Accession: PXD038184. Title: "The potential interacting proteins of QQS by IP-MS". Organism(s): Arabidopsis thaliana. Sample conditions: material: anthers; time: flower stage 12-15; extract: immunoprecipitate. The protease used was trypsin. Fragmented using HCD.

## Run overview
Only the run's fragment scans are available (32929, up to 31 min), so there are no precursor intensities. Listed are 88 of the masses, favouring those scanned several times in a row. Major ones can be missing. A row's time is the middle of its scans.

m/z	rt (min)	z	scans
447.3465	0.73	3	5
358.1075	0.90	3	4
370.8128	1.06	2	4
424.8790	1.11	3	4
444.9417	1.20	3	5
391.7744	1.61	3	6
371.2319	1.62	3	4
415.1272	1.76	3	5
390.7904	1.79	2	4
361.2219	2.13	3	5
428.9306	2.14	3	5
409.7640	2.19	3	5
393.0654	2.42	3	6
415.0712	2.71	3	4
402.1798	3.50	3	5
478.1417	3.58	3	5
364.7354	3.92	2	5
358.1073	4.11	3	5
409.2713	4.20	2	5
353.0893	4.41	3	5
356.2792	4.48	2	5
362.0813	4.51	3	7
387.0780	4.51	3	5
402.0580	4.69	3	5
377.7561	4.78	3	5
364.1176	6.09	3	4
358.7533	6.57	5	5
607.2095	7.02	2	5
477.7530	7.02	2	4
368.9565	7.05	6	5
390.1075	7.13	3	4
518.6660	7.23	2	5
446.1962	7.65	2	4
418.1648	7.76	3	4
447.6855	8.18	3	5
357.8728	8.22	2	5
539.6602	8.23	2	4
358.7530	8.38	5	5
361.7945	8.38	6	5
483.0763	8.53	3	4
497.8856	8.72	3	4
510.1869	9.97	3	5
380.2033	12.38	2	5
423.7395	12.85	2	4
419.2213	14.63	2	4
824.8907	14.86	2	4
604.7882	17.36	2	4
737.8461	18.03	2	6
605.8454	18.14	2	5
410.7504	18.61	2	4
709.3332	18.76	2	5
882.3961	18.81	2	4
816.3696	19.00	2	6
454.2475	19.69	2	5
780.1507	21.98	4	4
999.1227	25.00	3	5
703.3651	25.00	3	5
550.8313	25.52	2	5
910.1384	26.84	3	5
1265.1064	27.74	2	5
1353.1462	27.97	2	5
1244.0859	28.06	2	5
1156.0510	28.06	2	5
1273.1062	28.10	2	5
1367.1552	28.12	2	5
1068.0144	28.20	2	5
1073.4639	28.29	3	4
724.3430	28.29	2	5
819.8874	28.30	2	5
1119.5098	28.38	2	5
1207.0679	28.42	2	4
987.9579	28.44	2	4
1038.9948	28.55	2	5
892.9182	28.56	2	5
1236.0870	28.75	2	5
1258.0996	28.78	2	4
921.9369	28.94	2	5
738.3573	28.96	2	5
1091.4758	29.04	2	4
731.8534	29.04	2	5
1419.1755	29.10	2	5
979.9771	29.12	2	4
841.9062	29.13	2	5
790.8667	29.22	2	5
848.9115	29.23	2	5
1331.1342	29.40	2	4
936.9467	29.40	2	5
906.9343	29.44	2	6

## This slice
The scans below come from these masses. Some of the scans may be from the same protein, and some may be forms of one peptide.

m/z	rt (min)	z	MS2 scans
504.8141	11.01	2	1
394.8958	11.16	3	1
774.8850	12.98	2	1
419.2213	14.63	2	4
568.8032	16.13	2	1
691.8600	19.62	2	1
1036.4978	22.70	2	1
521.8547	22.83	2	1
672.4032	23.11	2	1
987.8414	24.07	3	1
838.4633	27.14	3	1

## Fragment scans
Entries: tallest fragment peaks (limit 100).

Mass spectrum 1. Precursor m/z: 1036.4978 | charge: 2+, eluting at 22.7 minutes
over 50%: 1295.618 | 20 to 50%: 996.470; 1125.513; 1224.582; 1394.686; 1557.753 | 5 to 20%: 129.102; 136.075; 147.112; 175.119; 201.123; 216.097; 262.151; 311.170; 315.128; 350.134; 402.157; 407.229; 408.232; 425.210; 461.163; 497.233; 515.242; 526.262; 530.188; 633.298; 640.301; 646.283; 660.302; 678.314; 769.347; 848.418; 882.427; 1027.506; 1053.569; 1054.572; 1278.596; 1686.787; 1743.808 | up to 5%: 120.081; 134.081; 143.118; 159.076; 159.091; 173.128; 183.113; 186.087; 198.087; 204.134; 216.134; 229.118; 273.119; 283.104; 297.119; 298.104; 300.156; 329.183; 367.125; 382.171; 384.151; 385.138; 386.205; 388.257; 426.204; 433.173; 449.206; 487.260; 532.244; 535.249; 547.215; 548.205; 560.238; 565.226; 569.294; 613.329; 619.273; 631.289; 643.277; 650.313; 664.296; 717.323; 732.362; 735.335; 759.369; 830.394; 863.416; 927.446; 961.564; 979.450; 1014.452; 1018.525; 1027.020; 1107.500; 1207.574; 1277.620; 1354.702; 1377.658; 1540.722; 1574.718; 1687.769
Assignment: LSQGEYVAVENLENTYSR (secure, 99%)
Marked peaks:
| m/z | ion |
|---|---|
| 1295.618 | y11+ |
| 1125.513 | y9+ |
| 1224.582 | y10+ |
| 1394.686 | y12+ |
| 1557.753 | y13+ |
| 996.470 | y8+ |
| 640.301 | y5+ |
| 1743.808 | y15+ |
| 769.347 | y6+ |
| 136.075 | Imm-Y |
| 175.119 | y1+ |
| 497.233 | b5-H2O+ |
| 216.097 | internal SQ |
| 315.128 | internal QGE |
| 350.134 | internal GEY |
| 882.427 | y7+ |
| 526.262 | y4+ |
| 425.210 | y3+ |
| 262.151 | y2+ |
| 311.170 | b3-H2O+ |
| 1278.596 | y11-NH3+ |
| 660.302 | b6-H2O+ |
| 1686.787 | y14+ |
| 515.242 | b5+ |
| 201.123 | b2+ |
| 848.418 | b8+ |
| 678.314 | b6+ |
| 1027.506 | precursor-H2O++ |
| 927.446 | y16-H2O++ |
| 386.205 | b4+ |
| 1107.500 | y9-H2O+ |
| 329.183 | b3+ |
| 759.369 | b7-H2O+ |
| 273.119 | internal SQG |
| 300.156 | internal AVE |
| 830.394 | b8-H2O+ |
| 650.313 | a6+ |
| 1277.620 | y11-H2O+ |
| 173.128 | a2+ |
| 186.087 | internal QG |
| 1207.574 | y10-NH3+ |
| 229.118 | internal VE |
| 297.119 | internal QGE-H2O |
| 979.450 | y8-NH3+ |
| 1377.658 | y12-NH3+ |
| 863.416 | y15-H2O++ |
| 198.087 | internal SQ-H2O |
| 1540.722 | y13-NH3+ |
| 183.113 | b2-H2O+ |

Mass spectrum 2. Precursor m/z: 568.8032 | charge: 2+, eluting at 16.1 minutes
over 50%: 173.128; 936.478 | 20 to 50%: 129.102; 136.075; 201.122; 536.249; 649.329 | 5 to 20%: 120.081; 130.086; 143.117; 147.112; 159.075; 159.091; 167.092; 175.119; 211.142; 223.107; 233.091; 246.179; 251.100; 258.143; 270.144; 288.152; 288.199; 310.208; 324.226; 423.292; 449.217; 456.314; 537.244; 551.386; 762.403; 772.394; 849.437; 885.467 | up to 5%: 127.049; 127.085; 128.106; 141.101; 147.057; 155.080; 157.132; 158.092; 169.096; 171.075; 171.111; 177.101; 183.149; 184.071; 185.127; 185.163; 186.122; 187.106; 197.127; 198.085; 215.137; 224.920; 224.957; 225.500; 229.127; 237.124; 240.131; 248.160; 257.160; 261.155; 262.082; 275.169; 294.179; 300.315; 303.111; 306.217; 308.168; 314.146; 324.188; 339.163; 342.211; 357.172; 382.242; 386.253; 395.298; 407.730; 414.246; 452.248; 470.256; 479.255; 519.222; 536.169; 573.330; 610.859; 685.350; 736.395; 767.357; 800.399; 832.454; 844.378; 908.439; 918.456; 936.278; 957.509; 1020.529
Assignment: TVSSILSC(pam)QK (probable, 90%)
Marked peaks:
| m/z | ion |
|---|---|
| 173.128 | a2+ |
| 936.478 | y8+ |
| 201.122 | b2+ |
| 129.102 | y1-H2O+ |
| 536.249 | y4+ |
| 649.329 | y5+ |
| 147.112 | y1+ |
| 449.217 | y3+ |
| 130.086 | y1-NH3+ |
| 849.437 | y7+ |
| 288.152 | b3+ |
| 762.403 | y6+ |
| 270.144 | b3-H2O+ |
| 258.143 | y2-NH3+ |
| 169.096 | internal VS-H2O |
| 357.172 | b4-H2O+ |
| 918.456 | y8-H2O+ |
| 470.256 | b5-H2O+ |
| 257.160 | y2-H2O+ |
| 275.169 | y2+ |
| 303.111 | internal C(pam)Q |
| 262.082 | internal SC(pam) |
| 519.222 | y4-NH3+ |
| 187.106 | internal VS |

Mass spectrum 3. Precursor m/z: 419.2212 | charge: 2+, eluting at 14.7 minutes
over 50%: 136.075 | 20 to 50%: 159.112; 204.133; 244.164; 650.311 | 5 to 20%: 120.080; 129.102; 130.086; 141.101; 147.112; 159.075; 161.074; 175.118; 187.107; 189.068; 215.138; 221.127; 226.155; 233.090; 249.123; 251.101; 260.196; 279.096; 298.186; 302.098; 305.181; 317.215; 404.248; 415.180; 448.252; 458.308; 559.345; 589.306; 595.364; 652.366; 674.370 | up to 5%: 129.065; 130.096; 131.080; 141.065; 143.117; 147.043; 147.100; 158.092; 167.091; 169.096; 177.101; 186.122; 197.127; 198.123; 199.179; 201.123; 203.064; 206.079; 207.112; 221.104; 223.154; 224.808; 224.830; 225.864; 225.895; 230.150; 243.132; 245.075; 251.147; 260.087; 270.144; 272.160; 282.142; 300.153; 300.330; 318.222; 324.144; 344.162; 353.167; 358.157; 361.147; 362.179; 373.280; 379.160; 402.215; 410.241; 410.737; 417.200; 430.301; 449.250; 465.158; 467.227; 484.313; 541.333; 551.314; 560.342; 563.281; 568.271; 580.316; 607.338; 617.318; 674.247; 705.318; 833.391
Assignment: YDEILGK (secure, 99%)
Marked peaks:
| m/z | ion |
|---|---|
| 136.075 | Imm-Y |
| 204.133 | y2+ |
| 674.370 | y6+ |
| 147.112 | y1+ |
| 251.101 | a2+ |
| 129.102 | y1-H2O+ |
| 130.086 | y1-NH3+ |
| 187.107 | y2-NH3+ |
| 317.215 | y3+ |
| 559.345 | y5+ |
| 279.096 | b2+ |
| 358.157 | internal DEI |
| 186.122 | y2-H2O+ |
| 541.333 | y5-H2O+ |
| 430.301 | y4+ |

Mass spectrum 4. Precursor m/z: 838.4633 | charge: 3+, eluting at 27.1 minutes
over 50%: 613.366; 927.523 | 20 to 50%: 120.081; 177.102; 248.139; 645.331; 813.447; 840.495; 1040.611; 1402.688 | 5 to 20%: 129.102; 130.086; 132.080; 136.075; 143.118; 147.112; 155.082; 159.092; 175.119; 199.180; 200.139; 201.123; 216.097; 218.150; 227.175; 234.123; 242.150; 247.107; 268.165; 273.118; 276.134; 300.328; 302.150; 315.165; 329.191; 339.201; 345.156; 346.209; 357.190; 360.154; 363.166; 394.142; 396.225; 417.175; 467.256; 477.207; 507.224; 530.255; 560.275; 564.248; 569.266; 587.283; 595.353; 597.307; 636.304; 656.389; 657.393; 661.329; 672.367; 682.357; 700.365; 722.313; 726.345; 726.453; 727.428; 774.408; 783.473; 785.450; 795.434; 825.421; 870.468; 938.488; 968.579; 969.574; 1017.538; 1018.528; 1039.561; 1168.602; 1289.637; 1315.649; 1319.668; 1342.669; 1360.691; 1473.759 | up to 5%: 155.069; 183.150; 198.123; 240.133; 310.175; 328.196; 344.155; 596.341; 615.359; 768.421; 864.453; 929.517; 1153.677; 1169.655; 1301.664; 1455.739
Assignment: LGPFDGLIGFSQGAILSGGLPGLQAK (secure, 99%)
Marked peaks:
| m/z | ion |
|---|---|
| 613.366 | y6+ |
| 927.523 | y10+ |
| 840.495 | y9+ |
| 1040.611 | y11+ |
| 120.081 | Imm-F |
| 813.447 | b8+ |
| 783.473 | y8+ |
| 1360.691 | b14+ |
| 700.365 | b7+ |
| 143.118 | a2+ |
| 396.225 | internal PGLQ |
| 1473.759 | b15+ |
| 129.102 | y1-H2O+ |
| 147.112 | y1+ |
| 1017.538 | b10+ |
| 530.255 | b5+ |
| 268.165 | b3+ |
| 417.175 | internal GPFD |
| 682.357 | b7-H2O+ |
| 346.209 | y3+ |
| 345.156 | internal FSQ-H2O |
| 363.166 | internal FSQ |
| 199.180 | internal LI-CO |
| 273.118 | internal SQG |
| 200.139 | y2-H2O+ |
| 302.150 | internal GPF |
| 201.123 | y2-NH3+ |
| 227.175 | internal LI |
| 672.367 | a7+ |
| 1342.669 | b14-H2O+ |
| 795.434 | b8-H2O+ |
| 360.154 | internal PFD |
| 218.150 | y2+ |
| 242.150 | internal LQ |
| 315.165 | internal LSGG |
| 155.082 | internal GP |
| 870.468 | b9+ |
| 216.097 | internal SQ |
| 569.266 | b6-H2O+ |
| 130.086 | y1-NH3+ |
| 726.453 | y7+ |
| 587.283 | b6+ |
| 1289.637 | b13+ |
| 785.450 | a8+ |
| 344.155 | internal SQGA |
| 1455.739 | b15-H2O+ |
| 328.196 | y3-H2O+ |
| 596.341 | y6-NH3+ |
| 1153.677 | y12+ |

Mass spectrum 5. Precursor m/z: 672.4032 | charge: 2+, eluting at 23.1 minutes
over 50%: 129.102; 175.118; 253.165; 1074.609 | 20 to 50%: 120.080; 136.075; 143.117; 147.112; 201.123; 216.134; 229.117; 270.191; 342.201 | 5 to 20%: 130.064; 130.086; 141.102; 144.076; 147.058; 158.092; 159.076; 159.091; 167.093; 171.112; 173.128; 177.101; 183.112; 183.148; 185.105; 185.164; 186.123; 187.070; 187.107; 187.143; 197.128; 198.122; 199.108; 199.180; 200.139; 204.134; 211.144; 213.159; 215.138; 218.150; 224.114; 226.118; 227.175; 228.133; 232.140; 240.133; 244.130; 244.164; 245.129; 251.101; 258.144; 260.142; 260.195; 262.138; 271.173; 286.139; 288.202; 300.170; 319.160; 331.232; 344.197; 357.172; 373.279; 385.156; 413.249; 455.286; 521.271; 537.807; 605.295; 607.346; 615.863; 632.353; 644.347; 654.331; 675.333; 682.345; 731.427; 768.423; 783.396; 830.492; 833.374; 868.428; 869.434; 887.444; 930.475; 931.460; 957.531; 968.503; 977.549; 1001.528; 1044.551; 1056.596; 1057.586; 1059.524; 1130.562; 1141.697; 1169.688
Assignment: IRPFVVC(pam)AVLR (favoured, 75%); alternatively other (outside chance, 25%)
Marked peaks:
| m/z | ion |
|---|---|
| 1074.609 | y9+ |
| 253.165 | b2-NH3+ |
| 175.118 | y1+ |
| 270.191 | b2+ |
| 120.080 | Imm-F |
| 731.427 | y6+ |
| 271.173 | y2-NH3+ |
| 1056.596 | b9+ |
| 537.807 | y9++ |
| 1169.688 | b10+ |
| 158.092 | y1-NH3+ |
| 957.531 | b8+ |
| 607.346 | y10-NH3++ |
| 830.492 | y7+ |
| 1057.586 | y9-NH3+ |
| 288.202 | y2+ |
| 615.863 | y10++ |
| 344.197 | internal PFV |
| 632.353 | y5+ |
| 977.549 | y8+ |

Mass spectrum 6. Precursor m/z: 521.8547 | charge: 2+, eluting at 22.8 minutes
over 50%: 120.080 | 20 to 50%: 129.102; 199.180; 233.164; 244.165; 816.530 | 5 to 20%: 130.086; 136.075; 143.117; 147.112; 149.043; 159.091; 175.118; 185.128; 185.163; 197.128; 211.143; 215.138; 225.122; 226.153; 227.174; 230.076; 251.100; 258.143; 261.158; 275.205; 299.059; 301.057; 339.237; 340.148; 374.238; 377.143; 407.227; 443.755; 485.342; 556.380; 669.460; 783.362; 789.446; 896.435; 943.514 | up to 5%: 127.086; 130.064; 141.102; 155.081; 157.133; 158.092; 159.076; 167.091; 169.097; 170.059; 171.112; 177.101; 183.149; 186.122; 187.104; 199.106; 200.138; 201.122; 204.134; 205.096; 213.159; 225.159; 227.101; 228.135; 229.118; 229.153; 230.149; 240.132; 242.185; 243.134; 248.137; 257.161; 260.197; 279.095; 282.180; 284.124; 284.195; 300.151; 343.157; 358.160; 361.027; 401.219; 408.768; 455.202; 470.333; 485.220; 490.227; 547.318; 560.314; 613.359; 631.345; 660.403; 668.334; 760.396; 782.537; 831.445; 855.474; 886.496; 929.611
Assignment: LLFIAPLKK (secure, 99%)
Marked peaks:
| m/z | ion |
|---|---|
| 120.080 | Imm-F |
| 199.180 | a2+ |
| 129.102 | y1-H2O+ |
| 816.530 | y7+ |
| 485.342 | y4+ |
| 147.112 | y1+ |
| 556.380 | y5+ |
| 227.174 | b2+ |
| 339.237 | internal PLK |
| 669.460 | y6+ |
| 130.086 | y1-NH3+ |
| 374.238 | b3+ |
| 275.205 | y2+ |
| 929.611 | y8+ |
| 408.768 | y7++ |
| 282.180 | internal IAP |

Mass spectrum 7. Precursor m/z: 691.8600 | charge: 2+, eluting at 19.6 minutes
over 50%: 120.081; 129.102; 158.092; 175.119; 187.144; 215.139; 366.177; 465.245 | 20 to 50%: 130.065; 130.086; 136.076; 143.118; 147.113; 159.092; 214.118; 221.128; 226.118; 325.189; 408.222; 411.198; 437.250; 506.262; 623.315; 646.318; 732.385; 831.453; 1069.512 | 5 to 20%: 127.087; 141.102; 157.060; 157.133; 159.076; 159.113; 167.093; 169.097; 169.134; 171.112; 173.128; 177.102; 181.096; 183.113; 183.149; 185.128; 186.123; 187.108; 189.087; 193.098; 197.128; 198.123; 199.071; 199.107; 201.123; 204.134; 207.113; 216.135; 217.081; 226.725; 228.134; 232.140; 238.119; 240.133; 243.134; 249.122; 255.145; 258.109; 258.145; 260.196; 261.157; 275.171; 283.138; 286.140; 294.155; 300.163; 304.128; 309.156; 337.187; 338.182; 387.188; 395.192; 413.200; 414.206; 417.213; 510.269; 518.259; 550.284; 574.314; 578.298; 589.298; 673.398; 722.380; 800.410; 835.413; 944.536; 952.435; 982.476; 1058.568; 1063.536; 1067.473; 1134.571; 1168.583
Assignment: TIVSFGEVSSTQK (secure, 99%)
Marked peaks:
| m/z | ion |
|---|---|
| 129.102 | y1-H2O+ |
| 187.144 | a2+ |
| 120.081 | Imm-F |
| 215.139 | b2+ |
| 147.113 | y1+ |
| 1069.512 | y10+ |
| 130.086 | y1-NH3+ |
| 835.413 | y8+ |
| 275.171 | y2+ |
| 1168.583 | y11+ |
| 550.284 | y5+ |
| 982.476 | y9+ |
| 197.128 | b2-H2O+ |
| 258.145 | y2-NH3+ |

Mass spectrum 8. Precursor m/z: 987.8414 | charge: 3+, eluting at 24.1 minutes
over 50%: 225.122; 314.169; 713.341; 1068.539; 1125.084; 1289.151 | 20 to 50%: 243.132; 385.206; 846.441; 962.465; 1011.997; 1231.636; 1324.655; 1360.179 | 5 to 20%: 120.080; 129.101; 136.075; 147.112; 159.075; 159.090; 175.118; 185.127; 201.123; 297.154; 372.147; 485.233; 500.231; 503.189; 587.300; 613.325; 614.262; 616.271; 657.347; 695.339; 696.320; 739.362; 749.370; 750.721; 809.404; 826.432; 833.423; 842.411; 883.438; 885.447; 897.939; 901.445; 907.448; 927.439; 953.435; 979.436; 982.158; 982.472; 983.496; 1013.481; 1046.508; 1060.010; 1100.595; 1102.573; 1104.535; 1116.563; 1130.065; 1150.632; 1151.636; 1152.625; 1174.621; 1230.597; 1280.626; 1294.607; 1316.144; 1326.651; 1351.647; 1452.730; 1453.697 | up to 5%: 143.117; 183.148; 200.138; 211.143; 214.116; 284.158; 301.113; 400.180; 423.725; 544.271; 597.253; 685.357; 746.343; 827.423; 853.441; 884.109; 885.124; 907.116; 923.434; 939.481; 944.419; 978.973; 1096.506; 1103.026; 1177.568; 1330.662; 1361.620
Assignment: (ac)-SLAADNVLLVEEGRPATAEHPSAGPVYR (secure, 99%)
Marked peaks:
| m/z | ion |
|---|---|
| 1125.084 | y21++ |
| 314.169 | b3+ |
| 225.122 | b2-H2O+ |
| 1068.539 | y20++ |
| 1289.151 | y24++ |
| 713.341 | b7+ |
| 1011.997 | y19++ |
| 1324.655 | y25++ |
| 243.132 | b2+ |
| 846.441 | y8+ |
| 962.465 | y18++ |
| 1231.636 | y23++ |
| 385.206 | b4+ |
| 1360.179 | y26++ |
| 1174.621 | y22++ |
| 833.423 | y16++ |
| 897.939 | y17++ |
| 175.118 | y1+ |
| 983.496 | y9+ |
| 826.432 | b8+ |
| 136.075 | Imm-Y |
| 500.231 | b5+ |
| 372.147 | internal AADN |
| 1280.626 | y24-NH3++ |
| 1316.144 | y25-NH3++ |
| 1116.563 | y21-NH3++ |
| 982.158 | precursor-NH3+++ |
| 809.404 | b8-NH3+ |
| 695.339 | b7-H2O+ |
| 185.127 | internal LA |
| 159.075 | internal SA |
| 696.320 | b7-NH3+ |
| 597.253 | b6-NH3+ |
| 1177.568 | b23-NH3++ |
| 214.116 | internal NV |
| 301.113 | internal ADN |
| 400.180 | internal ADNV |
| 423.725 | y8++ |

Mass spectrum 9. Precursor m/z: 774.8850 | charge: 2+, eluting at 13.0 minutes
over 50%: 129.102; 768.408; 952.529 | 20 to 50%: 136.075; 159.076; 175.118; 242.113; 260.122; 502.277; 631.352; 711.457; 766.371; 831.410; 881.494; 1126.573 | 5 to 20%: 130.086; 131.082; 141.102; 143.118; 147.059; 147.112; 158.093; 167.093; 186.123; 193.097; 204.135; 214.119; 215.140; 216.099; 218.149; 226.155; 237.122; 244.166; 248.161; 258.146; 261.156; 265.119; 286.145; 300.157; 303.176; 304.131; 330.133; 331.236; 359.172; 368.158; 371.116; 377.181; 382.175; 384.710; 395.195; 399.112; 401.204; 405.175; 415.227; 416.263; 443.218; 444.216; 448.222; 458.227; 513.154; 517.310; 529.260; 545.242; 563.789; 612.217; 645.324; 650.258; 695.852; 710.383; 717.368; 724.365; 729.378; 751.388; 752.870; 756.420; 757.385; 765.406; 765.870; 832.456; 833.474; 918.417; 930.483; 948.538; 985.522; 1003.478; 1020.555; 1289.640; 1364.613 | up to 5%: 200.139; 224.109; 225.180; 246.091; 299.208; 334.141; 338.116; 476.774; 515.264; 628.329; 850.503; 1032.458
Assignment: TGTYC(pam)AIHNTIQR (probable, 90%)
Marked peaks:
| m/z | ion |
|---|---|
| 768.408 | y6+ |
| 952.529 | y8+ |
| 1126.573 | y9+ |
| 881.494 | y7+ |
| 631.352 | y5+ |
| 136.075 | Imm-Y |
| 175.118 | y1+ |
| 242.113 | b3-H2O+ |
| 766.371 | precursor-NH3++ |
| 260.122 | b3+ |
| 159.076 | b2+ |
| 563.789 | y9++ |
| 765.870 | precursor-H2O++ |
| 645.324 | y10++ |
| 237.122 | internal TY-CO |
| 517.310 | y4+ |
| 405.175 | b4-H2O+ |
| 695.852 | y11++ |
| 1289.640 | y10+ |
| 650.258 | b6-H2O+ |
| 303.176 | y2+ |
| 216.099 | internal NT |
| 724.365 | y12++ |
| 918.417 | b8+ |
| 416.263 | y3+ |
| 265.119 | internal TY |
| 359.172 | internal C(pam)AI |
| 286.145 | y2-NH3+ |
| 131.082 | a2+ |
| 384.710 | y6++ |
| 158.093 | y1-NH3+ |
| 751.388 | y6-NH3+ |
| 215.140 | internal TI |
| 338.116 | internal YC(pam) |
| 476.774 | y8++ |
| 1032.458 | b9+ |
| 246.091 | internal C(pam)A |

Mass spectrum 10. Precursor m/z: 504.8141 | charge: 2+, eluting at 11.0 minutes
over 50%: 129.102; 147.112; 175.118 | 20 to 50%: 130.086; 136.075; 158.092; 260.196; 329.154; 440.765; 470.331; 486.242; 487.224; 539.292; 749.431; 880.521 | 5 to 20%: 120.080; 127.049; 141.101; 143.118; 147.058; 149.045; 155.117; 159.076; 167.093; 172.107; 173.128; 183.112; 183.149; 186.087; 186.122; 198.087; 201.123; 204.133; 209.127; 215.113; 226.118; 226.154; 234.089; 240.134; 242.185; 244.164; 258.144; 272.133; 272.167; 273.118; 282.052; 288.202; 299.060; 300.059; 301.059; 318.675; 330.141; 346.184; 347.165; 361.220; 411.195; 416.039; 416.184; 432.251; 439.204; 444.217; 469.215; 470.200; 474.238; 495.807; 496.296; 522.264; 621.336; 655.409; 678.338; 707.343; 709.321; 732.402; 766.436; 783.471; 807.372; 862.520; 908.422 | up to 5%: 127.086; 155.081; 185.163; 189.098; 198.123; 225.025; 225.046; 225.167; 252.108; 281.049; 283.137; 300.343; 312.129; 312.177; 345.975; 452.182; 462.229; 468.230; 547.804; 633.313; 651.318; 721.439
Assignment: KPQGQPILK (secure, 99%)
Marked peaks:
| m/z | ion |
|---|---|
| 129.102 | y1-H2O+ |
| 147.112 | y1+ |
| 880.521 | y8+ |
| 539.292 | b5+ |
| 130.086 | y1-NH3+ |
| 440.765 | y8++ |
| 260.196 | y2+ |
| 749.431 | b7+ |
| 470.331 | y4+ |
| 655.409 | y6+ |
| 411.195 | internal PQGQ |
| 226.154 | b2+ |
| 783.471 | y7+ |
| 862.520 | b8+ |
| 318.675 | b6++ |
| 621.336 | internal PQGQPI |
| 766.436 | y7-NH3+ |
| 496.296 | precursor-NH3++ |
| 522.264 | b5-NH3+ |
| 495.807 | precursor-H2O++ |
| 242.185 | y2-H2O+ |
| 432.251 | y8-NH3++ |
| 209.127 | b2-NH3+ |
| 732.402 | b7-NH3+ |
| 283.137 | internal PQG |

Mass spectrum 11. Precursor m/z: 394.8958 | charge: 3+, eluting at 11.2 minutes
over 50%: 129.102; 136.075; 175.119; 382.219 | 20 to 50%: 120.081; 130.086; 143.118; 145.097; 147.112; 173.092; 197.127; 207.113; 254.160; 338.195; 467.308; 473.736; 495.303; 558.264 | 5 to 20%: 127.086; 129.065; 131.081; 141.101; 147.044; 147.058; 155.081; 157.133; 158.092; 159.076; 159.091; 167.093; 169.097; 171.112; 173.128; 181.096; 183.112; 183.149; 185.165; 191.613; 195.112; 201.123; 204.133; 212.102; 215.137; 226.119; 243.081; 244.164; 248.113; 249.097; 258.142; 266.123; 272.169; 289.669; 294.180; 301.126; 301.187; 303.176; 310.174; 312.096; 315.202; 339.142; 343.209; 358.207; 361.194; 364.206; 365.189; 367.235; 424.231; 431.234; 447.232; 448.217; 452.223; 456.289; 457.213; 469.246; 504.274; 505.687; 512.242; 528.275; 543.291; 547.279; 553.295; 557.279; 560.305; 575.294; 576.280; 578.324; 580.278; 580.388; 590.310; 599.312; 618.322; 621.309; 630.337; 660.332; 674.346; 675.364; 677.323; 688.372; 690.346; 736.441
Assignment: RPQLLQHYK (secure, 99%)
Marked peaks:
| m/z | ion |
|---|---|
| 129.102 | y1-H2O+ |
| 136.075 | Imm-Y |
| 382.219 | b3+ |
| 147.112 | y1+ |
| 495.303 | b4+ |
| 254.160 | b2+ |
| 130.086 | y1-NH3+ |
| 467.308 | a4+ |
| 558.264 | y4-NH3+ |
| 447.232 | y3+ |
| 688.372 | y5+ |
| 191.613 | b3++ |
| 310.174 | y2+ |
| 575.294 | y4+ |
| 557.279 | y4-H2O+ |
| 736.441 | b6+ |
| 365.189 | b3-NH3+ |
| 364.206 | b3-H2O+ |

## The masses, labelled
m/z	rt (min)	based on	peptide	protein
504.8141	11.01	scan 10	KPQGQPILK	CYP96A15
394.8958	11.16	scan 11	RPQLLQHYK	LACS2
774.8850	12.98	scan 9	TGTYC(pam)AIHNTIQR	PTP1
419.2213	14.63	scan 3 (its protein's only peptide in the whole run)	YDEILGK	WNK2 (rests on one peptide)
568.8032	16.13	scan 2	TVSSILSC(pam)QK	LACS2
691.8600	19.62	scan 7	TIVSFGEVSSTQK	LACS2
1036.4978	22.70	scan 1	LSQGEYVAVENLENTYSR	LACS2
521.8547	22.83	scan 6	LLFIAPLKK	At5g02940
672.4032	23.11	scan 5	IRPFVVC(pam)AVLR (uncertain)	At1g72550, if the peptide is right
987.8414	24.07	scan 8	(ac)-SLAADNVLLVEEGRPATAEHPSAGPVYR	LACS2
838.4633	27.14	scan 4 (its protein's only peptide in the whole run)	LGPFDGLIGFSQGAILSGGLPGLQAK	Serine hydrolase domain-containing protein (A0A5S9XVT5) (rests on one peptide)

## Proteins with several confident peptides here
- Scans 1, 2, 7, 8 and 11: 5 peptides of Long chain acyl-CoA synthetase 2 (LACS2, Q9XIA9). These scans cover residues 2-29, 161-170, 178-190, 525-542 and 642-650 of its 665 residues.